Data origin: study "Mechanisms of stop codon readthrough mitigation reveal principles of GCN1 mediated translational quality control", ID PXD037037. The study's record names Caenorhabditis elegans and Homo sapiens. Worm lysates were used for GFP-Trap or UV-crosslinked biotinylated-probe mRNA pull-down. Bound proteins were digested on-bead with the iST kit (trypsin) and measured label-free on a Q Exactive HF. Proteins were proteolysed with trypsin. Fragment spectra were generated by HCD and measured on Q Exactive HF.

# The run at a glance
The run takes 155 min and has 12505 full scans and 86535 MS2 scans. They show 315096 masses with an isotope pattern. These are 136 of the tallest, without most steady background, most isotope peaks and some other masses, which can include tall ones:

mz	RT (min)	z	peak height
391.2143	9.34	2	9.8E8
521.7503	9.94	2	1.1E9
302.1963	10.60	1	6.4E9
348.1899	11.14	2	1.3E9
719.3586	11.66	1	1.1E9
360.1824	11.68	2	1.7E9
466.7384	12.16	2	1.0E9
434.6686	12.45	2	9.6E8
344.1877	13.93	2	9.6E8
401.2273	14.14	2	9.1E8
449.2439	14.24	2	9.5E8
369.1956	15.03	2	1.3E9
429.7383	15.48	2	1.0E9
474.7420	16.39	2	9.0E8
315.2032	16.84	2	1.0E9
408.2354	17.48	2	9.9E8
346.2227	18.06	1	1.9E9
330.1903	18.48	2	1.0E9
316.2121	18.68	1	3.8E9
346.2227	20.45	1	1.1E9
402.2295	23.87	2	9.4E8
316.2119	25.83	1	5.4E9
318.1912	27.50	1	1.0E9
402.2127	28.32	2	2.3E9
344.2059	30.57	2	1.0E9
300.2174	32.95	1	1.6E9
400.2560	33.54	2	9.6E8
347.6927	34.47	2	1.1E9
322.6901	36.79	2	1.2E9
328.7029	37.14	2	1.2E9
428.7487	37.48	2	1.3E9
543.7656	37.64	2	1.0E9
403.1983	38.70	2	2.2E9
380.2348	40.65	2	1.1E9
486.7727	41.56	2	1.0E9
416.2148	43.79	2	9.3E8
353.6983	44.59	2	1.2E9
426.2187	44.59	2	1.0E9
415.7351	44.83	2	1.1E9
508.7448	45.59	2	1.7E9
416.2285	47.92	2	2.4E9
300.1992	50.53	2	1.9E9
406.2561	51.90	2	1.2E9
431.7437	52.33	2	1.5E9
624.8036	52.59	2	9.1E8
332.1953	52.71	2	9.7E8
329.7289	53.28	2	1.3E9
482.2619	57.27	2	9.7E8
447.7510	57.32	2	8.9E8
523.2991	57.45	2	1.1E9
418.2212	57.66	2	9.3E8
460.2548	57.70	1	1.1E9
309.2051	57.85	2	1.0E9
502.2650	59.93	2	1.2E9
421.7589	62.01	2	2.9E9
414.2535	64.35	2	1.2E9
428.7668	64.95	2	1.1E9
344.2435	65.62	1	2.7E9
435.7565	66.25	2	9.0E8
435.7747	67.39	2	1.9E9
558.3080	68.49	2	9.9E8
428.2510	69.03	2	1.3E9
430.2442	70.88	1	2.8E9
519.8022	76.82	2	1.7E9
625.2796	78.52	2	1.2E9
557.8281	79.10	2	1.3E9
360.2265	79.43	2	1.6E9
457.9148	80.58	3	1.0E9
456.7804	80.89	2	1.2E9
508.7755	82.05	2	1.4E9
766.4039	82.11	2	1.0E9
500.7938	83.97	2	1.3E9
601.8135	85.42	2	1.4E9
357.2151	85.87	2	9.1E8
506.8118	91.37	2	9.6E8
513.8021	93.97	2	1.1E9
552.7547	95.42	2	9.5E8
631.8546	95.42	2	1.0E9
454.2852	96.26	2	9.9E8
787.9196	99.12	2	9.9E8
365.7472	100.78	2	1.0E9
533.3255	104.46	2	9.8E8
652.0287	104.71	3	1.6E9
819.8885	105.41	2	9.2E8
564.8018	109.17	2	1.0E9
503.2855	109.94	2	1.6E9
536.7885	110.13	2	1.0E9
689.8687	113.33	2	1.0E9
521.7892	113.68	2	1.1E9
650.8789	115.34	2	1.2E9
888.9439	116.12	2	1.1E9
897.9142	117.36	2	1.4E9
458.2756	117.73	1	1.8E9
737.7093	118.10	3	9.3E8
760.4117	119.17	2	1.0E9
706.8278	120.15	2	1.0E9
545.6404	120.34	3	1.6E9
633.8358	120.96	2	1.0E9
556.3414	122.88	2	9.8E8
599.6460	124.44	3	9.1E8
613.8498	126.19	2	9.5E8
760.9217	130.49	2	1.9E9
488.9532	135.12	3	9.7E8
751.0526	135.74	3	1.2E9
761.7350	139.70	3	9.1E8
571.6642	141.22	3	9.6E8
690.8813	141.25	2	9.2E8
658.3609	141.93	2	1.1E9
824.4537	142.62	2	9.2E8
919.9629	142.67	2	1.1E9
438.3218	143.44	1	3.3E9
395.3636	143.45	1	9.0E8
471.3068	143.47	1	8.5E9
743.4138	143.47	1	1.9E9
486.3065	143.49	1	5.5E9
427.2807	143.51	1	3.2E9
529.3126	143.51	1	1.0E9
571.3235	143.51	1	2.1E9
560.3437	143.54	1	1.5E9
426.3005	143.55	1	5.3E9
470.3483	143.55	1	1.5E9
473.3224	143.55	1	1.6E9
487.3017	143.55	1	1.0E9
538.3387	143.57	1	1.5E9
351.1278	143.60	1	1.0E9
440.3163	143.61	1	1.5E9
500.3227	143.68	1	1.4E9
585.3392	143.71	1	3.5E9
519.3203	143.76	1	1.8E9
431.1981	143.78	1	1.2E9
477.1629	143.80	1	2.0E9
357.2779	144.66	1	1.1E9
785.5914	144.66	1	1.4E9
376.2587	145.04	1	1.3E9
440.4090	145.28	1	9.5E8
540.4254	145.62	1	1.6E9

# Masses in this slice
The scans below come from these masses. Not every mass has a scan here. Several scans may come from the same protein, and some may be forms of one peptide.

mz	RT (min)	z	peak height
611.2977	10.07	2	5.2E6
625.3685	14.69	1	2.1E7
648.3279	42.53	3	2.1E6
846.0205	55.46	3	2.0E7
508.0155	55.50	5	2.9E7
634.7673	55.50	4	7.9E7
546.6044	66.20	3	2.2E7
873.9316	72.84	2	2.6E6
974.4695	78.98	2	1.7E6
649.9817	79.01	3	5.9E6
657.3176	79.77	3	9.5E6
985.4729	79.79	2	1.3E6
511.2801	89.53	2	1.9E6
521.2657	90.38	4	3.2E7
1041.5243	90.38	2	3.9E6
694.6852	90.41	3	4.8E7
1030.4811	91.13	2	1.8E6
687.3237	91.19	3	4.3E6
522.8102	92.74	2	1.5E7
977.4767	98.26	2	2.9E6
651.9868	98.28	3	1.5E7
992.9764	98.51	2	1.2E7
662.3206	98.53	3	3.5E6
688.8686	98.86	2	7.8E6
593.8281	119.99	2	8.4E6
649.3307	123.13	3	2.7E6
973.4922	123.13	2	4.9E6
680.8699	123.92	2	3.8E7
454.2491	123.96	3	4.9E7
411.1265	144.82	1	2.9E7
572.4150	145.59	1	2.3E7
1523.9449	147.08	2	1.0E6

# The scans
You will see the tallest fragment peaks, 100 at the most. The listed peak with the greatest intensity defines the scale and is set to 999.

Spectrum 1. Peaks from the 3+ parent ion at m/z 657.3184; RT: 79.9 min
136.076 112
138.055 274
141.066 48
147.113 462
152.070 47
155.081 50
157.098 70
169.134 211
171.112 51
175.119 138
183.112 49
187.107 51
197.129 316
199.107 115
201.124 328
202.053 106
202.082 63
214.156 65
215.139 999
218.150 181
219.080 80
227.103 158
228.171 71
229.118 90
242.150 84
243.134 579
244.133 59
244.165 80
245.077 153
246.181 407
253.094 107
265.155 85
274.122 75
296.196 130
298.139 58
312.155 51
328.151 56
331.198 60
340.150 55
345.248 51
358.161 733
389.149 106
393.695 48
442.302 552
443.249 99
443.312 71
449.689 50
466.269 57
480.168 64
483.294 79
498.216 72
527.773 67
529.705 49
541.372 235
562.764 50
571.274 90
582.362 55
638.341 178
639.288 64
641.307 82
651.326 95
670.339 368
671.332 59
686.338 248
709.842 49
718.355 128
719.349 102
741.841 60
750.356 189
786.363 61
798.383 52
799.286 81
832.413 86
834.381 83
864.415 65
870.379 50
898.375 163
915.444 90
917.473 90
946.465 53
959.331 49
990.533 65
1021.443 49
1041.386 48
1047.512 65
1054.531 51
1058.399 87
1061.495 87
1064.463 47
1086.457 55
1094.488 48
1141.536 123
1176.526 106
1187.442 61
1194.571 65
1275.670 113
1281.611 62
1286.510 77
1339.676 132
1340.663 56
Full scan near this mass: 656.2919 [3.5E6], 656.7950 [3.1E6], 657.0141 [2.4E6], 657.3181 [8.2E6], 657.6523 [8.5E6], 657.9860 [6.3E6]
Possible peptides:
* LEDIC[+57.0215]PSTHNM[+15.9949]DVPVVK | 0.99
Source protein: Eukaryotic translation initiation factor 5A-2 (iff-2, Q20751) (or a close relative)
Annotated peaks: 147.113 y1+ | 169.134 int. VP-CO | 197.129 int. VP | 201.124 int. DI-CO | 215.139 a2+ | 228.171 y2-H2O+ | 229.118 int. DI | 243.134 b2+ | 245.077 int. ED | 246.181 y2+ | 274.122 int. IC[+57.0215] | 296.196 int. VPV | 312.155 int. DVP | 340.150 b3-H2O+ | 345.248 y3+ | 358.161 b3+ | 389.149 int. DIC[+57.0215] | 442.302 y4+ | 527.773 y9++ | 541.372 y5+ | 638.341 y12-CH4SO++ | 670.339 y12++ | 718.355 y13-CH4SO++ | 741.841 y13-NH3++ | 750.356 y13++ | 798.383 y14-NH3++ | 832.413 y15-CH4SO++ | 864.415 y15++ | 917.473 y8+ | 990.533 y9-CH4SO+ | 1054.531 y9+ | 1275.670 y12-CH4SO+ | 1339.676 y12+

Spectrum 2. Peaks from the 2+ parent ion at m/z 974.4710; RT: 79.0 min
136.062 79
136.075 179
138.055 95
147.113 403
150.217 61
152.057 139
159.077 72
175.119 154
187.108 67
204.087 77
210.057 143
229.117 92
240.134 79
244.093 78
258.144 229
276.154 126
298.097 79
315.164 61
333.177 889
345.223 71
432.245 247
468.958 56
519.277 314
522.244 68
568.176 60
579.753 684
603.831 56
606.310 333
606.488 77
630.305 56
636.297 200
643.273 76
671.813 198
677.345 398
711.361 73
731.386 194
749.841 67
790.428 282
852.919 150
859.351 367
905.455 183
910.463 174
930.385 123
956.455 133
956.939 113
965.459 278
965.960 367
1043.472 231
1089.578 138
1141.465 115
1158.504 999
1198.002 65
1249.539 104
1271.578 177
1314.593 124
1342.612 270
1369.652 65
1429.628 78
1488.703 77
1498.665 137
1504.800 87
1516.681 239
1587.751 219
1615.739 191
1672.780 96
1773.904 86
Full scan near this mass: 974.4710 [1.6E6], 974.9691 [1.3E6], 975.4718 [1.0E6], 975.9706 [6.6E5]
Possible peptides:
* NEQDRTDAIDIASSVGEK | 0.99
Source protein: Nuclear anchorage protein 1 (anc-1, Q9N4M4)
Annotated peaks: 147.113 y1+ | 159.077 int. AS | 187.108 int. SV | 229.117 int. ID | 244.093 b2+ | 258.144 y2-H2O+ | 276.154 y2+ | 315.164 y3-H2O+ | 333.177 y3+ | 432.245 y4+ | 519.277 y5+ | 522.244 b9++ | 579.753 b10++ | 606.310 y6+ | 636.297 b11++ | 643.273 b5+ | 671.813 b12++ | 677.345 y7+ | 731.386 y14++ | 749.841 b14-H2O++ | 790.428 y8+ | 852.919 y16++ | 859.351 b7+ | 905.455 y9+ | 930.385 b8+ | 965.459 parent-H2O++ | 965.960 parent-NH3++ | 1043.472 b9+ | 1089.578 y11+ | 1141.465 b10-NH3+ | 1158.504 b10+ | 1271.578 b11+ | 1342.612 b12+ | 1429.628 b13+ | 1498.665 b14-H2O+ | 1516.681 b14+ | 1587.751 a15+ | 1615.739 b15+ | 1672.780 b16+

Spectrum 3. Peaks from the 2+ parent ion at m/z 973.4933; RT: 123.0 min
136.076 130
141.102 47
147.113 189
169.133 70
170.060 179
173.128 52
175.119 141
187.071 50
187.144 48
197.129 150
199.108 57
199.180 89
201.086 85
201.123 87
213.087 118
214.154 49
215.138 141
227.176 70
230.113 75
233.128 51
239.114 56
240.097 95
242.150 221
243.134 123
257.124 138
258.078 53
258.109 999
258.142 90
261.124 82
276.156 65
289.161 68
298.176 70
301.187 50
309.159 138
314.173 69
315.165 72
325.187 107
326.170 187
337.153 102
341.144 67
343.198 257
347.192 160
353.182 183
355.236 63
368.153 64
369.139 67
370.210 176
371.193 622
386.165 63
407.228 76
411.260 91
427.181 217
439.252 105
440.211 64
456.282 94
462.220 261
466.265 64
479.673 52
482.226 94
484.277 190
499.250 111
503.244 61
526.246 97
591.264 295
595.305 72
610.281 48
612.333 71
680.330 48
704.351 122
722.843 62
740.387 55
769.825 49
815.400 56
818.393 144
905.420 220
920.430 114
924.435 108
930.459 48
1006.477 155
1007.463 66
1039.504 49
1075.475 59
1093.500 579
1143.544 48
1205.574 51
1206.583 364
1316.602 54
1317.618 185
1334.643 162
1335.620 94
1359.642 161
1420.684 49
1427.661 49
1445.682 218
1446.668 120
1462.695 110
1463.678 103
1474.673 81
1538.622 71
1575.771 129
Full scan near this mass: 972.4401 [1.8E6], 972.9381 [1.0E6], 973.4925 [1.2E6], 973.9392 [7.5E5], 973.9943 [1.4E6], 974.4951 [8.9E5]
Possible peptides:
* GAEILQQLSTSNIEDAEK | 0.99
Source protein: Nuclear anchorage protein 1 (anc-1, Q9N4M4)
Annotated peaks: 147.113 y1+ | 173.128 int. LS-CO | 187.071 int. DA | 199.180 int. IL-CO | 201.086 int. AE | 201.123 int. LS | 214.154 int. LQ-CO | 215.138 int. EI-CO | 227.176 int. IL | 230.113 a3+ | 240.097 b3-H2O+ | 242.150 int. LQ | 243.134 int. EI | 257.124 int. QQ | 258.109 b3+ | 258.142 y2-H2O+ | 276.156 y2+ | 314.173 int. AEI | 315.165 int. SNI | 343.198 a4+ | 347.192 y3+ | 353.182 b4-H2O+ | 355.236 int. ILQ | 370.210 int. LQQ | 371.193 b4+ | 456.282 a5+ | 462.220 y4+ | 466.265 b5-H2O+ | 484.277 b5+ | 591.264 y5+ | 595.305 b6-NH3+ | 612.333 b6+ | 704.351 y6+ | 722.843 y13-H2O++ | 740.387 b7+ | 818.393 y7+ | 905.420 y8+ | 1006.477 y9+ | 1093.500 y10+ | 1206.583 y11+ | 1317.618 y12-NH3+ | 1334.643 y12+ | 1445.682 y13-NH3+ | 1462.695 y13+ | 1575.771 y14+

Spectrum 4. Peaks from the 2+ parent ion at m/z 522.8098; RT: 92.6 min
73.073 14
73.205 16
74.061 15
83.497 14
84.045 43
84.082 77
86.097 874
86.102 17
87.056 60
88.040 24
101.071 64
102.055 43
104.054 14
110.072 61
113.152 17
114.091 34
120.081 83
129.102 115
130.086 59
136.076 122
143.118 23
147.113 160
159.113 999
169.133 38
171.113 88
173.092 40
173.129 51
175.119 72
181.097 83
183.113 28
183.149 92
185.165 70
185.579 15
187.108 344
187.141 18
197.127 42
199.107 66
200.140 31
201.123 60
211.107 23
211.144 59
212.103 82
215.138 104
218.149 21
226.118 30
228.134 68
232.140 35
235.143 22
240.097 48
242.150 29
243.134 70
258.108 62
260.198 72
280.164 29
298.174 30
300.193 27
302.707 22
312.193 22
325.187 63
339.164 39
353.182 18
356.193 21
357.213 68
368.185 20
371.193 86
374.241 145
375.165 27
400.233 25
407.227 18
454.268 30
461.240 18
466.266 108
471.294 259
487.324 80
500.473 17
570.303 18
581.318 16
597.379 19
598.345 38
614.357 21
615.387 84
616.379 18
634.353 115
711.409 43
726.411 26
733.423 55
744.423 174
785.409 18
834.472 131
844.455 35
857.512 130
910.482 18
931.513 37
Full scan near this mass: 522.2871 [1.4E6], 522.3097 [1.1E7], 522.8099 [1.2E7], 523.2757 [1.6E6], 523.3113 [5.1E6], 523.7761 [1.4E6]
Possible peptides:
* LPTVYPNLK | 0.99
Source protein: Systemic RNA interference defective protein 1 (sid-1, Q9GZC8)
Annotated peaks: 74.061 imm T | 84.082 imm K-NH3 | 86.097 imm L/I | 87.056 imm N | 129.102 y1-H2O+ | 130.086 y1-NH3+ | 136.076 imm Y | 147.113 y1+ | 183.149 a2+ | 211.144 b2+ | 260.198 y2+ | 280.164 int. PTV-H2O | 298.174 int. PTV | 312.193 b3+ | 325.187 int. PNL | 357.213 y3-NH3+ | 374.241 y3+ | 375.165 int. YPN | 454.268 y4-NH3+ | 461.240 int. PTVY | 466.266 y8++ | 471.294 y4+ | 634.353 y5+ | 733.423 y6+ | 785.409 b7+ | 834.472 y7+ | 931.513 y8+

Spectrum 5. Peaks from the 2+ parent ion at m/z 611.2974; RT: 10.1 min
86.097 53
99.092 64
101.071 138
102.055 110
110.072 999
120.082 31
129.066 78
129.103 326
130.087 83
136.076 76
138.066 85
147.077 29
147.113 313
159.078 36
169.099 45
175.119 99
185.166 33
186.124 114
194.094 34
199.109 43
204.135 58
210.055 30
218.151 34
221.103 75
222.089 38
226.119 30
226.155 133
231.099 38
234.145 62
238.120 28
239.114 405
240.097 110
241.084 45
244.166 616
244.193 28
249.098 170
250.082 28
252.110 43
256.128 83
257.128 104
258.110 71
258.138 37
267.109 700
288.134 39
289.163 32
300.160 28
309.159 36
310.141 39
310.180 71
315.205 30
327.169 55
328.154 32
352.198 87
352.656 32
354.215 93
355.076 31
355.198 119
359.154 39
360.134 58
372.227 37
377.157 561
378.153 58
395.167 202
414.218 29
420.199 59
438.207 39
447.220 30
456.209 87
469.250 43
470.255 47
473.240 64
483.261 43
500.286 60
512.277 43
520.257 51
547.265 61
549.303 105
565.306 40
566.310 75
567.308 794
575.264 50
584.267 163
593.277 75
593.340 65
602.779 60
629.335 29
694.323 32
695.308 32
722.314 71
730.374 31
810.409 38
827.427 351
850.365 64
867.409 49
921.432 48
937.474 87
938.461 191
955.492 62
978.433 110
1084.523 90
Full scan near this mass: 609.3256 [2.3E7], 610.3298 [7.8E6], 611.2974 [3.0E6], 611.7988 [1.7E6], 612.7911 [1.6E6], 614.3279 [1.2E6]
Possible peptides:
* HEQPTEQQPK | 0.99
Source protein: Energy transducer TonB (CELE_ZK546.4, Q23522)
Annotated peaks: 101.071 imm Q | 102.055 imm E | 110.072 imm H | 129.103 y1-H2O+ | 130.087 y1-NH3+ | 147.113 y1+ | 199.109 int. PT | 226.119 int. QP | 226.155 y2-H2O+ | 231.099 int. TE | 239.114 a2+ | 240.097 int. EQ-H2O | 244.166 y2+ | 249.098 b2-H2O+ | 258.110 int. EQ | 267.109 b2+ | 288.134 b5-H2O++ | 309.159 int. QPT-H2O | 310.141 int. PTE-H2O | 327.169 int. QPT | 328.154 int. PTE | 352.656 b6-H2O++ | 354.215 y3-H2O+ | 355.198 y3-NH3+ | 359.154 int. TEQ | 372.227 y3+ | 377.157 b3-H2O+ | 395.167 b3+ | 414.218 y7++ | 456.209 int. EQPT | 483.261 y4-NH3+ | 500.286 y4+ | 575.264 b5-H2O+ | 584.267 int. PTEQQ | 593.277 b5+ | 602.779 parent-NH3++ | 629.335 y5+ | 722.314 b6+ | 730.374 y6+ | 810.409 y7-NH3+ | 827.427 y7+ | 850.365 b7+ | 937.474 y8-H2O+ | 938.461 y8-NH3+ | 955.492 y8+ | 978.433 b8+ | 1084.523 y9+

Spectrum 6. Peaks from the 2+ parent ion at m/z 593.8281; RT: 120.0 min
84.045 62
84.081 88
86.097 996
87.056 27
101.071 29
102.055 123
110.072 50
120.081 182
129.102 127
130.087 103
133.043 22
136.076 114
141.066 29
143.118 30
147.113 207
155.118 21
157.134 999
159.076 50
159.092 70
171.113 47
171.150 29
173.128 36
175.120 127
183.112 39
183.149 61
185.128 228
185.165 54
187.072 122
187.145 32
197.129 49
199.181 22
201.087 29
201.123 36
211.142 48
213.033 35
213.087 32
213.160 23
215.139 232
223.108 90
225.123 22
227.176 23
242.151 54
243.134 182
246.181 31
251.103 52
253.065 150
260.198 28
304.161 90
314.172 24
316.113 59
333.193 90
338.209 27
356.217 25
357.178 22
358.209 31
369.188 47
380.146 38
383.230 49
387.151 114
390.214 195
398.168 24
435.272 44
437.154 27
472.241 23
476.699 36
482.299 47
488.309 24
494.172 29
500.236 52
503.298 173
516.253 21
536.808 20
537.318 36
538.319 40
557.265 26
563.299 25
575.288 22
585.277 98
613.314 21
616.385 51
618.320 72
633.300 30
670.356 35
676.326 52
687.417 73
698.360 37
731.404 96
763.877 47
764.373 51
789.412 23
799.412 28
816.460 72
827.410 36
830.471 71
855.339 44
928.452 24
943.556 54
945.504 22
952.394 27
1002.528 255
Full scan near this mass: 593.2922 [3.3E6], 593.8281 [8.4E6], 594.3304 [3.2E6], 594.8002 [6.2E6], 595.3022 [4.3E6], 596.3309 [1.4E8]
Possible peptides:
* AIGEEAILGWK | 0.99
Source protein: Eukaryotic translation initiation factor 5A-2 (iff-2, Q20751)
Annotated peaks: 84.045 imm E-H2O | 84.081 imm K-NH3 | 86.097 imm L/I | 102.055 imm E | 129.102 y1-H2O+ | 130.087 y1-NH3+ | 143.118 int. IG-CO | 147.113 y1+ | 157.134 a2+ | 159.076 int. GE-CO | 159.092 imm W | 171.113 int. IG | 185.128 b2+ | 187.072 int. GE | 199.181 int. IL-CO | 201.087 int. EA | 227.176 int. IL | 242.151 b3+ | 314.172 int. EAI | 316.113 int. GEE | 333.193 y2+ | 387.151 int. GEEA | 390.214 y3+ | 472.241 a5+ | 500.236 b5+ | 503.298 y4+ | 616.385 y5+ | 687.417 y6+ | 816.460 y7+ | 945.504 y8+ | 1002.528 y9+

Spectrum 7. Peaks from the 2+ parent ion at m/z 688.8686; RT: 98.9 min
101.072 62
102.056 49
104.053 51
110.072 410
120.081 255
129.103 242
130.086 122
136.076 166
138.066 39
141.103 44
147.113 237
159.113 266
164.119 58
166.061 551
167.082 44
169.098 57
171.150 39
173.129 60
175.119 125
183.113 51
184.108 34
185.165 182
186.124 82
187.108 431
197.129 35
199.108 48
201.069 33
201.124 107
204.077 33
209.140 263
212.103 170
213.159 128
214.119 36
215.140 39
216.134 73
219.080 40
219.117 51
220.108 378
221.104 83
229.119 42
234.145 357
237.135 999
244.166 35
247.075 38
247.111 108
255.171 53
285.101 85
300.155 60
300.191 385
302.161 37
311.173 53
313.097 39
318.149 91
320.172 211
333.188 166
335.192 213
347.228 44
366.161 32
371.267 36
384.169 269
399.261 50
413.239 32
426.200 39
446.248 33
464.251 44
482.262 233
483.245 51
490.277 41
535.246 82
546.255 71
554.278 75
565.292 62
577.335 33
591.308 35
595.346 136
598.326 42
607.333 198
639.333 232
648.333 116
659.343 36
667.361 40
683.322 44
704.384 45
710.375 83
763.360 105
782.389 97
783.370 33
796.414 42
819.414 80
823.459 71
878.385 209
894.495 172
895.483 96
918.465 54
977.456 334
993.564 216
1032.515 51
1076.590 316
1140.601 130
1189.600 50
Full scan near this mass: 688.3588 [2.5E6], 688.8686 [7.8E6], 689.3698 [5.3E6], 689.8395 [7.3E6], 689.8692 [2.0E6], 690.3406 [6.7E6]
Possible peptides:
* VHM[+15.9949]VAIDIFTSK | 0.99
Source protein: Eukaryotic translation initiation factor 5A-2 (iff-2, Q20751)
Annotated peaks: 104.053 imm M | 110.072 imm H | 120.081 imm F | 129.103 y1-H2O+ | 130.086 y1-NH3+ | 147.113 y1+ | 201.124 int. ID-CO | 209.140 a2+ | 216.134 y2-H2O+ | 219.117 int. M[+15.9949]V-CO | 229.119 int. ID | 234.145 y2+ | 237.135 b2+ | 247.111 int. M[+15.9949]V | 285.101 int. HM[+15.9949] | 300.155 int. AID | 318.149 int. M[+15.9949]VA | 320.172 b3-CH4SO+ | 335.192 y3+ | 366.161 b3-H2O+ | 384.169 b3+ | 413.239 int. AIDI | 464.251 y4-H2O+ | 482.262 y4+ | 483.245 b4+ | 490.277 b5-CH4SO+ | 554.278 b5+ | 577.335 y5-H2O+ | 595.346 y5+ | 607.333 y11-CH4SO++ | 639.333 y11++ | 667.361 b6+ | 710.375 y6+ | 782.389 b7+ | 823.459 y7+ | 894.495 y8+ | 993.564 y9+ | 1140.601 y10+
Another precursor seems to contribute: SVLVVDDISDTGR, 2+, precursor 688.36. Ions: 175.119 y1+ | 187.108 b2+ | 300.191 b3+ | 333.188 y3+ | 399.261 b4+ | 535.246 y5+ | 648.333 y6+ | 763.360 y7+ | 878.385 y8+ | 977.456 y9+

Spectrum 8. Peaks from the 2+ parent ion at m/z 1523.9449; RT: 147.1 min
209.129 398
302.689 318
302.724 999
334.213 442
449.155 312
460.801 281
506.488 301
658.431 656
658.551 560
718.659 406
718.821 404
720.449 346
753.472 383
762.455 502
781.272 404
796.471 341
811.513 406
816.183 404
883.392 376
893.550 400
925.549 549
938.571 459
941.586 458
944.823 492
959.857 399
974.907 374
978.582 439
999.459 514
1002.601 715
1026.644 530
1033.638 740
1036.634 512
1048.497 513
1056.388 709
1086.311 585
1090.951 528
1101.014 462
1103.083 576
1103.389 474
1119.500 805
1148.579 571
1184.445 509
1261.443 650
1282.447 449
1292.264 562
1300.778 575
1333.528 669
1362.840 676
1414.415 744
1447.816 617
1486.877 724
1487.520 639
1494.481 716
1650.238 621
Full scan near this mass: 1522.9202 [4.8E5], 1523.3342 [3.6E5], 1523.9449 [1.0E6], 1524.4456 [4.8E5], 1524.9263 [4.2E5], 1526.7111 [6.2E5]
Possible peptides: unknown

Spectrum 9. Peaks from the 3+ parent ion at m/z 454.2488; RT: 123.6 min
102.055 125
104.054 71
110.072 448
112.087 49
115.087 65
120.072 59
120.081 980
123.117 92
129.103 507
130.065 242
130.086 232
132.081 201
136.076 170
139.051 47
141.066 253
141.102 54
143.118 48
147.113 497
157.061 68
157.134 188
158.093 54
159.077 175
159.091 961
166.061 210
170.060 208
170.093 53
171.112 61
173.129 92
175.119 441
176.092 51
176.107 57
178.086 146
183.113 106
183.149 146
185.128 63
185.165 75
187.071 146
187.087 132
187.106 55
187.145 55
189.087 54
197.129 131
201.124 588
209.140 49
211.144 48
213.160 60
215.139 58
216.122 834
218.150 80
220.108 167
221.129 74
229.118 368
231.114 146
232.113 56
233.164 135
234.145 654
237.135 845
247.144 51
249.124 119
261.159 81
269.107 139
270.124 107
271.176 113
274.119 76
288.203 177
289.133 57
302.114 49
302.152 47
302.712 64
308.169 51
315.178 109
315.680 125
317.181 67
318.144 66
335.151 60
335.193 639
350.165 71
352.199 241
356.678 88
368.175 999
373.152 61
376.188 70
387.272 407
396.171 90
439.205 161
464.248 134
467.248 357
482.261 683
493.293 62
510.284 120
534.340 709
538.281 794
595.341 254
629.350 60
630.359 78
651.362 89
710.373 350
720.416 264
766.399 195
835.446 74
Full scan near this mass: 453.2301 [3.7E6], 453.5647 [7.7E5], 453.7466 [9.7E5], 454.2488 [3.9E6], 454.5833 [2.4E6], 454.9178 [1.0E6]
Relative to scan 7, this peptide measures about 16.00 Da lighter. Shared peaks include that scan's b2+, y1+, y2+, y3+, y4+, y5+ and y6+. Moved by the same mass: scan 7's b3+ to 368.175, b4+ to 467.248, b5+ to 538.281, b6+ to 651.362, b7+ to 766.399.
Possible peptides:
* VHMVAIDIFTSK | 0.99
Source protein: Eukaryotic translation initiation factor 5A-2 (iff-2, Q20751)
Annotated peaks: 104.054 imm M | 110.072 imm H | 120.081 imm F | 129.103 y1-H2O+ | 130.086 y1-NH3+ | 143.118 int. VA-CO | 147.113 y1+ | 157.134 int. AI-CO | 171.112 int. VA | 185.128 int. AI | 189.087 int. TS | 201.124 int. ID-CO | 209.140 a2+ | 221.129 int. FT-CO | 229.118 int. ID | 231.114 int. FT-H2O | 233.164 int. IF-CO | 234.145 y2+ | 237.135 b2+ | 249.124 int. FT | 261.159 int. IF | 269.107 int. HM | 302.152 int. MVA | 317.181 y3-H2O+ | 335.193 y3+ | 350.165 b3-H2O+ | 368.175 b3+ | 376.188 int. DIF | 464.248 y4-H2O+ | 467.248 b4+ | 482.261 y4+ | 510.284 a5+ | 538.281 b5+ | 595.341 y5+ | 651.362 b6+ | 710.373 y6+ | 766.399 b7+

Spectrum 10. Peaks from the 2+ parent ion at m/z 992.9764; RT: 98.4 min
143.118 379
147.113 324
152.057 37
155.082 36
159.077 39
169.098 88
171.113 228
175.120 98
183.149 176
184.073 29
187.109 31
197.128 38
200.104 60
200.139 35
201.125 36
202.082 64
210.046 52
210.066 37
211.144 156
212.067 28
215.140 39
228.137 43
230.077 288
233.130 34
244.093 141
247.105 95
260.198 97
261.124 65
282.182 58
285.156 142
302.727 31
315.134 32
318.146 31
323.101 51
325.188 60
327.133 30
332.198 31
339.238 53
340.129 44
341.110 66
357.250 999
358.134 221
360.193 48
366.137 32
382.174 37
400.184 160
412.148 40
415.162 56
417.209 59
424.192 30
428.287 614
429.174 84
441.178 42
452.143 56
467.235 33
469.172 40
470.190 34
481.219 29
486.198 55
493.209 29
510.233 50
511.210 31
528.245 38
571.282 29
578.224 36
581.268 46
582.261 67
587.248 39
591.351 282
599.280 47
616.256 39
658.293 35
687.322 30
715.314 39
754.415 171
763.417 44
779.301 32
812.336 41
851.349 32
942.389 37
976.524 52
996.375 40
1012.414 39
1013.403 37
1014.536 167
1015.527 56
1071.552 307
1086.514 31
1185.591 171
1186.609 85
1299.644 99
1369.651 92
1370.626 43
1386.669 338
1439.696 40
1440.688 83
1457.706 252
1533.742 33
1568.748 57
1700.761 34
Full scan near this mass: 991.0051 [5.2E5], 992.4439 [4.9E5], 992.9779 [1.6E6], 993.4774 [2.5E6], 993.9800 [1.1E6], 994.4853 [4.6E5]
Possible peptides:
* GINDQASNNGPYYYAPIK | 0.99
Source protein: Cystatin cpi-2 (cpi-2, G5ECM9)
Annotated peaks: 143.118 a2+ | 147.113 y1+ | 155.082 int. GP | 159.077 int. AS | 169.098 int. AP | 171.113 b2+ | 183.149 int. PI-CO | 184.073 int. SN-H2O | 200.104 int. QA | 202.082 int. SN | 211.144 int. PI | 230.077 int. ND | 233.130 int. PY-CO | 244.093 int. DQ | 260.198 y2+ | 261.124 int. PY | 282.182 int. API | 285.156 b3+ | 318.146 int. GPY | 327.133 int. YY | 339.238 y3-H2O+ | 357.250 y3+ | 358.134 int. NDQ | 382.174 b4-H2O+ | 400.184 b4+ | 428.287 y4+ | 429.174 int. NDQA | 510.233 b5-H2O+ | 511.210 b5-NH3+ | 528.245 b5+ | 571.282 a6+ | 581.268 b6-H2O+ | 587.248 int. PYYY | 591.351 y5+ | 599.280 b6+ | 754.415 y6+ | 1014.536 y8+ | 1071.552 y9+ | 1185.591 y10+ | 1299.644 y11+ | 1369.651 y12-NH3+ | 1386.669 y12+ | 1439.696 y13-H2O+ | 1440.688 y13-NH3+ | 1457.706 y13+ | 1568.748 y14-NH3+

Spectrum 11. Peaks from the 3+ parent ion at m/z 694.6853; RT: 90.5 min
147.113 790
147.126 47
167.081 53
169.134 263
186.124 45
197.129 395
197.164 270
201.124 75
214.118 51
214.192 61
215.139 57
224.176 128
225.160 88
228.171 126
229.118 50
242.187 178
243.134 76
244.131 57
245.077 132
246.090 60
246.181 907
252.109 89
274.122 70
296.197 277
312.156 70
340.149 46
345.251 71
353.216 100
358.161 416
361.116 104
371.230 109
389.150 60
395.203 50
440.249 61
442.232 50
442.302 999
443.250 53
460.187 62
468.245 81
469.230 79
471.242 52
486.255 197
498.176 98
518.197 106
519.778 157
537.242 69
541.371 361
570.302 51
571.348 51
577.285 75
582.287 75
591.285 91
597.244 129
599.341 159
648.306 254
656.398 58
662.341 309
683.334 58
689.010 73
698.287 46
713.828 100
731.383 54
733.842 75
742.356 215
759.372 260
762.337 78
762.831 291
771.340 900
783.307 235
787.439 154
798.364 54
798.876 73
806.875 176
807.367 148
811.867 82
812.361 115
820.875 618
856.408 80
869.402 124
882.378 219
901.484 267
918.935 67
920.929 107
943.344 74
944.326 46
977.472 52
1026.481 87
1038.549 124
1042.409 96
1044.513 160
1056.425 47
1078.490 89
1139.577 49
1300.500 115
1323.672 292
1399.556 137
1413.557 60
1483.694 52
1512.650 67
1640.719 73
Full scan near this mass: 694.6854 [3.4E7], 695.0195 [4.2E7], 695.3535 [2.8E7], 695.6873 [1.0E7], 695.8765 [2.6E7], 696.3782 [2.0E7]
Relative to scan 1, the neutral mass is about 112.10 Da heavier. Recurring here: scan 1's y1+, y2+, y3+, y4+ and y5+.
Possible peptides:
* KLEDIC[+57.0215]PSTHNMDVPVVK | 0.99
Source protein: Eukaryotic translation initiation factor 5A-2 (iff-2, Q20751) (or a close relative)
Annotated peaks: 147.113 y1+ | 169.134 int. VP-CO | 197.129 int. VP | 201.124 int. DI-CO | 214.192 a2+ | 215.139 int. LE-CO | 224.176 b2-H2O+ | 225.160 b2-NH3+ | 228.171 y2-H2O+ | 229.118 int. DI | 242.187 b2+ | 243.134 int. LE | 245.077 int. ED | 246.090 int. NM | 246.181 y2+ | 252.109 int. HN | 274.122 int. IC[+57.0215] | 296.197 int. VPV | 312.156 int. DVP | 340.149 int. LED-H2O | 345.251 y3+ | 353.216 b3-H2O+ | 358.161 int. LED | 361.116 int. NMD | 371.230 b3+ | 389.150 int. DIC[+57.0215] | 442.302 y4+ | 460.187 int. NMDV | 468.245 b4-H2O+ | 469.230 b4-NH3+ | 471.242 int. LEDI | 486.255 b4+ | 498.176 int. HNMD | 519.778 y9++ | 537.242 int. PSTHN | 541.371 y5+ | 570.302 y10++ | 571.348 a5+ | 591.285 b10++ | 599.341 b5+ | 648.306 b11++ | 656.398 y6+ | 662.341 y12++ | 689.010 parent-NH3+++ | 713.828 b12++ | 733.842 y13-NH3++ | 742.356 y13++ | 759.372 b6+ | 762.337 b13-H2O++ | 762.831 b13-NH3++ | 771.340 b13++ | 787.439 y7+ | 811.867 b14-H2O++ | 812.361 b14-NH3++ | 820.875 b14++ | 869.402 b15++ | 901.484 y8+ | 918.935 b16++ | 920.929 y16++ | 977.472 y17++ | 1038.549 y9+ | 1044.513 b9+ | 1139.577 y10+ | 1323.672 y12+ | 1483.694 y13+

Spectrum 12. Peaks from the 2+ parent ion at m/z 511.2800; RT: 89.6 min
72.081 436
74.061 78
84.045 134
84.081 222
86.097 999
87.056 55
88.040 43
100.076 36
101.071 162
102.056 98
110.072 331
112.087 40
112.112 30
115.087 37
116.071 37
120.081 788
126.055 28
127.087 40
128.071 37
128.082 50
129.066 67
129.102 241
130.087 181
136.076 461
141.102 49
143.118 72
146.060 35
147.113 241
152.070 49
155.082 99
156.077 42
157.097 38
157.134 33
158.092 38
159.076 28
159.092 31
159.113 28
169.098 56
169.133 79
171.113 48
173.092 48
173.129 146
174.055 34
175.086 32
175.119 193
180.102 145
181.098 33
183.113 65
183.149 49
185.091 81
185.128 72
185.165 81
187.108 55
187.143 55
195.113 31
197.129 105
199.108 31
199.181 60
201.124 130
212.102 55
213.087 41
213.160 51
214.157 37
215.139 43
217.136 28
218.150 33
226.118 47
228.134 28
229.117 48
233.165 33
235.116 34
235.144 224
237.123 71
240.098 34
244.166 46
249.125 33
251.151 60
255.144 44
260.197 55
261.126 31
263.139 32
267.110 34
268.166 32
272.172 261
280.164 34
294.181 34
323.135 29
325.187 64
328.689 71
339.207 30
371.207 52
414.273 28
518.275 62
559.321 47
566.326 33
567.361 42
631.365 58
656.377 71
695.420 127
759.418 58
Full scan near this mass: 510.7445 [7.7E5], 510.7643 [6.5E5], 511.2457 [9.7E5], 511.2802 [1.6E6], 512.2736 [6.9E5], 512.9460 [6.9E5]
Possible peptides:
* YVQIVM[+15.9949]PR | 0.60
* none of these | 0.40
Source protein: C-type LECtin (hrg-11.3, G5ECR0), if the peptide is right
Annotated peaks: 72.081 imm V | 84.045 imm Q-NH3 | 86.097 imm L/I | 101.071 imm Q | 112.087 imm R-NH3 | 136.076 imm Y | 158.092 y1-NH3+ | 175.119 y1+ | 235.144 a2+ | 255.144 y2-NH3+ | 263.139 b2+ | 272.172 y2+ | 518.275 y4+ | 567.361 y5-CH4SO+ | 631.365 y5+ | 695.420 y6-CH4SO+ | 759.418 y6+

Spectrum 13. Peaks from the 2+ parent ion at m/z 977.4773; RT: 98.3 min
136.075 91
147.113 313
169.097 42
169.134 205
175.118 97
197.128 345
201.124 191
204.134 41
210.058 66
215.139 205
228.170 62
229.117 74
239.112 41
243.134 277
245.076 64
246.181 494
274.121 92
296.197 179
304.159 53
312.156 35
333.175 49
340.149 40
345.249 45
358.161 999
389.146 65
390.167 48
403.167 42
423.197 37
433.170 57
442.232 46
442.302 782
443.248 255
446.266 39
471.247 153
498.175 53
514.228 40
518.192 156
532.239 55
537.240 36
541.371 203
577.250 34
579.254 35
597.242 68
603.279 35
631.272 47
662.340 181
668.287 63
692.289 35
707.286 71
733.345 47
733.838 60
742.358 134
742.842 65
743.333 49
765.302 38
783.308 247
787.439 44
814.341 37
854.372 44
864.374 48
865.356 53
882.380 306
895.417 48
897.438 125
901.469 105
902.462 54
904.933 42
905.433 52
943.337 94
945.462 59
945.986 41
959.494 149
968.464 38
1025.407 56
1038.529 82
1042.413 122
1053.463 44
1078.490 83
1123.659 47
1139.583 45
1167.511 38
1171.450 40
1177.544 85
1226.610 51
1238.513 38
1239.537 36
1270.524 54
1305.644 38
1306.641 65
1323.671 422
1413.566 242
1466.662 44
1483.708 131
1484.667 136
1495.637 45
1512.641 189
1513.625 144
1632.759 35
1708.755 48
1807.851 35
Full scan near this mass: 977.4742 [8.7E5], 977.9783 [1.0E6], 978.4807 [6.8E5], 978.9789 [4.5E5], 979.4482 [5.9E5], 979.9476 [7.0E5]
Against scan 1, this peptide measures about 15.99 Da lighter. Shared peaks include scan 1's b2+, b3+, y1+, y2+, y3+, y4+ and y5+. Shifted by that mass, divided by the ion's charge: that scan's y8+ to 901.469, y9+ to 1038.529, y12+ to 1323.671, y12++ to 662.340, y13++ to 742.358.
Possible peptides:
* LEDIC[+57.0215]PSTHNMDVPVVK | 0.99
Source protein: Eukaryotic translation initiation factor 5A-2 (iff-2, Q20751) (or a close relative)
Annotated peaks: 147.113 y1+ | 169.134 int. VP-CO | 197.128 int. VP | 201.124 int. DI-CO | 215.139 a2+ | 228.170 y2-H2O+ | 229.117 int. DI | 239.112 int. TH | 243.134 b2+ | 245.076 int. ED | 246.181 y2+ | 274.121 int. IC[+57.0215] | 296.197 int. VPV | 312.156 int. DVP | 340.149 b3-H2O+ | 345.249 y3+ | 358.161 b3+ | 389.146 int. DIC[+57.0215] | 423.197 int. PSTH | 442.232 y8-H2O++ | 442.302 y4+ | 443.248 a4+ | 471.247 b4+ | 498.175 int. HNMD | 518.192 int. EDIC[+57.0215] | 537.240 int. PSTHN | 541.371 y5+ | 603.279 a5+ | 631.272 b5+ | 662.340 y12++ | 707.286 b12++ | 733.345 y13-H2O++ | 733.838 y13-NH3++ | 742.358 y13++ | 787.439 y7+ | 895.417 b16-H2O++ | 901.469 y8+ | 968.464 parent-H2O++ | 1038.529 y9+ | 1053.463 b9+ | 1139.583 y10+ | 1167.511 b10+ | 1226.610 y11+ | 1305.644 y12-H2O+ | 1306.641 y12-NH3+ | 1323.671 y12+ | 1413.566 b12+ | 1466.662 y13-NH3+ | 1483.708 y13+ | 1495.637 b13-NH3+ | 1512.641 b13+ | 1708.755 b15+ | 1807.851 b16+

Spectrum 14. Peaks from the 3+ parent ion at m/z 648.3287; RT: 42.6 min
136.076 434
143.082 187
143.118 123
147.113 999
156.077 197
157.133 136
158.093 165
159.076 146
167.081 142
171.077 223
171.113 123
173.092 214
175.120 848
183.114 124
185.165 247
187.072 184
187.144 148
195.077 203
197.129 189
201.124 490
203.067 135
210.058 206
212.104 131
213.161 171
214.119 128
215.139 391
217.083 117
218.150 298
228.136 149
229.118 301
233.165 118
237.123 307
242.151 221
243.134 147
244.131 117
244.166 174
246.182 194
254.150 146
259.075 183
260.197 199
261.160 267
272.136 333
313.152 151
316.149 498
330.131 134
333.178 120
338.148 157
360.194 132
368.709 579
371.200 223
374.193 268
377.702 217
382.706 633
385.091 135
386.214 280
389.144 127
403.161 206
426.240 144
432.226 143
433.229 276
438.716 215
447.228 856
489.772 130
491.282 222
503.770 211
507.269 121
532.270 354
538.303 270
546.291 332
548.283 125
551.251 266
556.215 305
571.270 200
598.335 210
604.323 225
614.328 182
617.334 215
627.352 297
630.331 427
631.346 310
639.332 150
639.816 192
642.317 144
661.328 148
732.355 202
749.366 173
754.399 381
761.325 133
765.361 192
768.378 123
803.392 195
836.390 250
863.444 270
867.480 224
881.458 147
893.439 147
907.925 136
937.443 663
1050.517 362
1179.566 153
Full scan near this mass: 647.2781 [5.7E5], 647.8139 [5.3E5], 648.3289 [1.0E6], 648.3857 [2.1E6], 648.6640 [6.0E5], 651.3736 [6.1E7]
Possible peptides:
* KGELQAHEITSSNC[+57.0215]QIK | 0.99
Source protein: Cystatin cpi-2 (cpi-2, G5ECM9)
Annotated peaks: 147.113 y1+ | 260.197 y2+ | 338.148 int. AHE | 374.193 b7-NH3++ | 382.706 b7++ | 438.716 b8-NH3++ | 447.228 b8++ | 503.770 b9++ | 538.303 b5-H2O+ | 548.283 y4+ | 627.352 b6+ | 642.317 parent-H2O+++ | 749.366 y6+ | 836.390 y7+ | 893.439 b8+ | 907.925 y16++ | 937.443 y8+ | 1050.517 y9+ | 1179.566 y10+

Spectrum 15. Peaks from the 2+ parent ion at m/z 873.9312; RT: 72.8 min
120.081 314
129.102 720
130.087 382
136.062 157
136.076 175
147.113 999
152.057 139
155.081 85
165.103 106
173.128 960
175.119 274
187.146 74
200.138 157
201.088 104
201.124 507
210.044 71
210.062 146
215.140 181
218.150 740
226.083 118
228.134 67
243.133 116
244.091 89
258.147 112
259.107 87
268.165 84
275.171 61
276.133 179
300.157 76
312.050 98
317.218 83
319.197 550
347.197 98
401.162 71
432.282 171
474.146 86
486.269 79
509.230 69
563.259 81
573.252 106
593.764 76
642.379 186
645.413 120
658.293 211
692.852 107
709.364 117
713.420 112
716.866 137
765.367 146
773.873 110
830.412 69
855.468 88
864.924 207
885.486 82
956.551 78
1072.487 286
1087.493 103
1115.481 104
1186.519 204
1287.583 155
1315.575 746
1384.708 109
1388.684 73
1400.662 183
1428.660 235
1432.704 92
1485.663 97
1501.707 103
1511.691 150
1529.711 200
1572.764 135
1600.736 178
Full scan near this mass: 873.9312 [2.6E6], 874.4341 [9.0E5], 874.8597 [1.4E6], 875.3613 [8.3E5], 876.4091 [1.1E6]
Possible peptides:
* SIENEIRDDNELTAK | 0.99
Source protein: Nuclear anchorage protein 1 (anc-1, Q9N4M4)
Annotated peaks: 129.102 y1-H2O+ | 130.087 y1-NH3+ | 147.113 y1+ | 173.128 a2+ | 187.146 int. LT-CO | 200.138 y2-H2O+ | 201.124 b2+ | 215.140 int. LT | 218.150 y2+ | 226.083 int. EN-H2O | 243.133 int. IE | 244.091 int. EN | 319.197 y3+ | 432.282 y4+ | 474.146 int. DDNE | 573.252 b5+ | 593.764 b10++ | 658.293 b11++ | 765.367 b13++ | 773.873 y13++ | 830.412 y14++ | 864.924 parent-H2O++ | 1072.487 b9+ | 1186.519 b10+ | 1287.583 a11+ | 1315.575 b11+ | 1400.662 y12-NH3+ | 1428.660 b12+ | 1501.707 a13+ | 1511.691 b13-H2O+ | 1529.711 b13+ | 1600.736 b14+

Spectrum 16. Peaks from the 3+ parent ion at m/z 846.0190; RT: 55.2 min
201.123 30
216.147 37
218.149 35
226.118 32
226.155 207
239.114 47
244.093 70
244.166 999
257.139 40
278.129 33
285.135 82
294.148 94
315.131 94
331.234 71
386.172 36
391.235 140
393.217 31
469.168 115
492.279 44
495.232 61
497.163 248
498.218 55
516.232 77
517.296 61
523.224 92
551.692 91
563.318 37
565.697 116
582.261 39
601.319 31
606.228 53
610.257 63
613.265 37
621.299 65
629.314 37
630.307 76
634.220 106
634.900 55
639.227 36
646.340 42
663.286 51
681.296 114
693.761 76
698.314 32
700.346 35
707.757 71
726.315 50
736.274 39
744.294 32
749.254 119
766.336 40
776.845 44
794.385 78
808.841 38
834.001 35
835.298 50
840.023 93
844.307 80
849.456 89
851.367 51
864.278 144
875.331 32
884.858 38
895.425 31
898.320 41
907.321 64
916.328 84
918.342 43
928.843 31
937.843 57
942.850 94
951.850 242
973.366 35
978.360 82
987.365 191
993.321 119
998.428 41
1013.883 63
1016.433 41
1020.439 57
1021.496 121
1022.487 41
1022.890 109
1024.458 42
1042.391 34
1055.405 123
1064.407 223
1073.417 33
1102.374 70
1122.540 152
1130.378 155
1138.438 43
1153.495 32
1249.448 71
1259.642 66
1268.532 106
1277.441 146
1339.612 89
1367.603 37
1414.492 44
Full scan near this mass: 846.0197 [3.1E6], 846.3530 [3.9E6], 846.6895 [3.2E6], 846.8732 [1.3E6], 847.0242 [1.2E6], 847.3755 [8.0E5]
Possible peptides:
* [+42.0106]-SDDHHDDEHFHTGDSGAAATFPK | 0.99
Source protein: Eukaryotic translation initiation factor 5A-2 (iff-2, Q20751)
Annotated peaks: 226.155 y2-H2O+ | 239.114 int. HT | 244.166 y2+ | 257.139 int. HF-CO | 285.135 int. HF | 391.235 y3+ | 469.168 a4+ | 492.279 y4+ | 497.163 b4+ | 563.318 y5+ | 565.697 b9++ | 606.228 a5+ | 621.299 y13-H2O++ | 630.307 y13++ | 634.220 b5+ | 639.227 b10++ | 707.757 b11++ | 726.315 y20+++ | 749.254 b6+ | 835.298 b14-H2O++ | 840.023 parent-H2O+++ | 844.307 b14++ | 849.456 y9+ | 864.278 b7+ | 907.321 b16-H2O++ | 916.328 b16++ | 942.850 b17-H2O++ | 951.850 b17++ | 978.360 b18-H2O++ | 987.365 b18++ | 993.321 b8+ | 1013.883 b19-H2O++ | 1020.439 y19++ | 1021.496 y11+ | 1022.890 b19++ | 1064.407 b20-H2O++ | 1073.417 b20++ | 1122.540 y12+ | 1130.378 b9+ | 1249.448 a10+ | 1268.532 parent++ | 1277.441 b10+ | 1414.492 b11+

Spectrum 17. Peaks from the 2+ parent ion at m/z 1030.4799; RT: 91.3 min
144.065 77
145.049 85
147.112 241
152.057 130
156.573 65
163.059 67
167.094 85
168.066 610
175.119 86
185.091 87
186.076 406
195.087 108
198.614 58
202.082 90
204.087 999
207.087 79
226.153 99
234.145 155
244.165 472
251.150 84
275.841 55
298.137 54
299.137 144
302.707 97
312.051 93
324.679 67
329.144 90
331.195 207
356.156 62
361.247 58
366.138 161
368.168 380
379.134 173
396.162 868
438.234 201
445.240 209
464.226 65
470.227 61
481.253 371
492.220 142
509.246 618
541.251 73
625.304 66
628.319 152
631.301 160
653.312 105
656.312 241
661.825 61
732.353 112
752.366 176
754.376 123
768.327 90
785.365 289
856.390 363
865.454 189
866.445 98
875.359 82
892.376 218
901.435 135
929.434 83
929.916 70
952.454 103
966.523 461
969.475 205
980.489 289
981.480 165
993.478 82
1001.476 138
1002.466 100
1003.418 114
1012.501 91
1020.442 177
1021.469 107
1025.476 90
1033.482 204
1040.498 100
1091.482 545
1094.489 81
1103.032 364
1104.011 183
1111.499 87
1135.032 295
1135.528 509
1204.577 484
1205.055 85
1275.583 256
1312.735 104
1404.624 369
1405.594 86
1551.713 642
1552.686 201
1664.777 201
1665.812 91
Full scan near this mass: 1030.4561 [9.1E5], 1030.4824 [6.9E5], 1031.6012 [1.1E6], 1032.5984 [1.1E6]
Possible peptides:
* NSGHLFEAIAQC[+57.0215]TGENSPK | 0.99
Source protein: Glutaredoxin domain-containing protein (glrx-21, Q9N4P2)
Annotated peaks: 147.112 y1+ | 167.094 int. GH-CO | 185.091 int. SP | 195.087 int. GH | 202.082 b2+ | 226.153 y2-H2O+ | 244.165 y2+ | 251.150 int. HL | 331.195 y3+ | 368.168 a4+ | 379.134 b4-NH3+ | 396.162 b4+ | 445.240 y4+ | 481.253 a5+ | 492.220 b5-NH3+ | 509.246 b5+ | 628.319 a6+ | 631.301 y6+ | 656.312 b6+ | 732.353 y7+ | 768.327 b7-NH3+ | 785.365 b7+ | 856.390 b8+ | 875.359 y8-NH3+ | 892.376 y8+ | 901.435 y16++ | 952.454 b9-NH3+ | 969.475 b9+ | 1003.418 y9-NH3+ | 1020.442 y9+ | 1021.469 parent-H2O++ | 1040.498 b10+ | 1091.482 y10+ | 1204.577 y11+ | 1275.583 y12+ | 1404.624 y13+ | 1551.713 y14+ | 1664.777 y15+

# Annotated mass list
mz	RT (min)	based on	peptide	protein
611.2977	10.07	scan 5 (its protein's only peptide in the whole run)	HEQPTEQQPK	Energy transducer TonB (Q23522) (rests on one peptide)
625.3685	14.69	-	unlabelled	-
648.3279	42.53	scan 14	KGELQAHEITSSNC[+57.0215]QIK	cpi-2
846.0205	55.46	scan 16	[+42.0106]-SDDHHDDEHFHTGDSGAAATFPK	iff-2
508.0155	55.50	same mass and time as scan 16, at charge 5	[+42.0106]-SDDHHDDEHFHTGDSGAAATFPK	iff-2
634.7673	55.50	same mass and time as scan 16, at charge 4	[+42.0106]-SDDHHDDEHFHTGDSGAAATFPK	iff-2
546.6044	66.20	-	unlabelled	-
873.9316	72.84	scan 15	SIENEIRDDNELTAK	anc-1
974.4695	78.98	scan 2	NEQDRTDAIDIASSVGEK	anc-1
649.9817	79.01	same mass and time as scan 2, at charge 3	NEQDRTDAIDIASSVGEK	anc-1
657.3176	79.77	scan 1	LEDIC[+57.0215]PSTHNM[+15.9949]DVPVVK	iff-2 (or a close relative)
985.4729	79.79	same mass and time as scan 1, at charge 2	LEDIC[+57.0215]PSTHNM[+15.9949]DVPVVK	iff-2 (or a close relative)
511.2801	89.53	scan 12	YVQIVM[+15.9949]PR (uncertain)	hrg-11.3, if the peptide is right
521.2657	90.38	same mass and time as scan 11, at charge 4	KLEDIC[+57.0215]PSTHNMDVPVVK	iff-2 (or a close relative)
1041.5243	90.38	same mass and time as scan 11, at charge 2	KLEDIC[+57.0215]PSTHNMDVPVVK	iff-2 (or a close relative)
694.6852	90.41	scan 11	KLEDIC[+57.0215]PSTHNMDVPVVK	iff-2 (or a close relative)
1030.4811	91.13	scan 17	NSGHLFEAIAQC[+57.0215]TGENSPK	glrx-21
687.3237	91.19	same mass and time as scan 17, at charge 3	NSGHLFEAIAQC[+57.0215]TGENSPK	glrx-21
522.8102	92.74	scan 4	LPTVYPNLK	sid-1
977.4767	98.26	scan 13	LEDIC[+57.0215]PSTHNMDVPVVK	iff-2 (or a close relative)
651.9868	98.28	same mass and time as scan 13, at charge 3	LEDIC[+57.0215]PSTHNMDVPVVK	iff-2 (or a close relative)
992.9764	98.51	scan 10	GINDQASNNGPYYYAPIK	cpi-2
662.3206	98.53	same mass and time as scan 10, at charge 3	GINDQASNNGPYYYAPIK	cpi-2
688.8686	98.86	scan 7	VHM[+15.9949]VAIDIFTSK	iff-2
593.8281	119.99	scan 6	AIGEEAILGWK	iff-2
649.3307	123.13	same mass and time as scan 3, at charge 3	GAEILQQLSTSNIEDAEK	anc-1
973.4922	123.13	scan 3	GAEILQQLSTSNIEDAEK	anc-1
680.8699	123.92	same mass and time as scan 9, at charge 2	VHMVAIDIFTSK	iff-2
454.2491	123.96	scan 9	VHMVAIDIFTSK	iff-2
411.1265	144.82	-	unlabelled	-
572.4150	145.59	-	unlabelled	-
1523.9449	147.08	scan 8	unlabelled	-

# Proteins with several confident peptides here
- Scans 1, 6, 7, 9, 11, 13 and 16: 5 peptides of Eukaryotic translation initiation factor 5A-2 (iff-2, Q20751). These scans cover residues 2-24, 60-89 and 146-156 of its 161 residues. 2 of the peptides could also come from a close relative.
- Scans 2, 3 and 15: 3 peptides of Nuclear anchorage protein 1 (anc-1, Q9N4M4). These scans cover residues 1538-1555, 1575-1589 and 1789-1806 of its 8545 residues.
- Scans 10 and 14: 2 peptides of Cystatin cpi-2 (cpi-2, G5ECM9). These scans cover residues 46-63 and 90-106 of its 143 residues.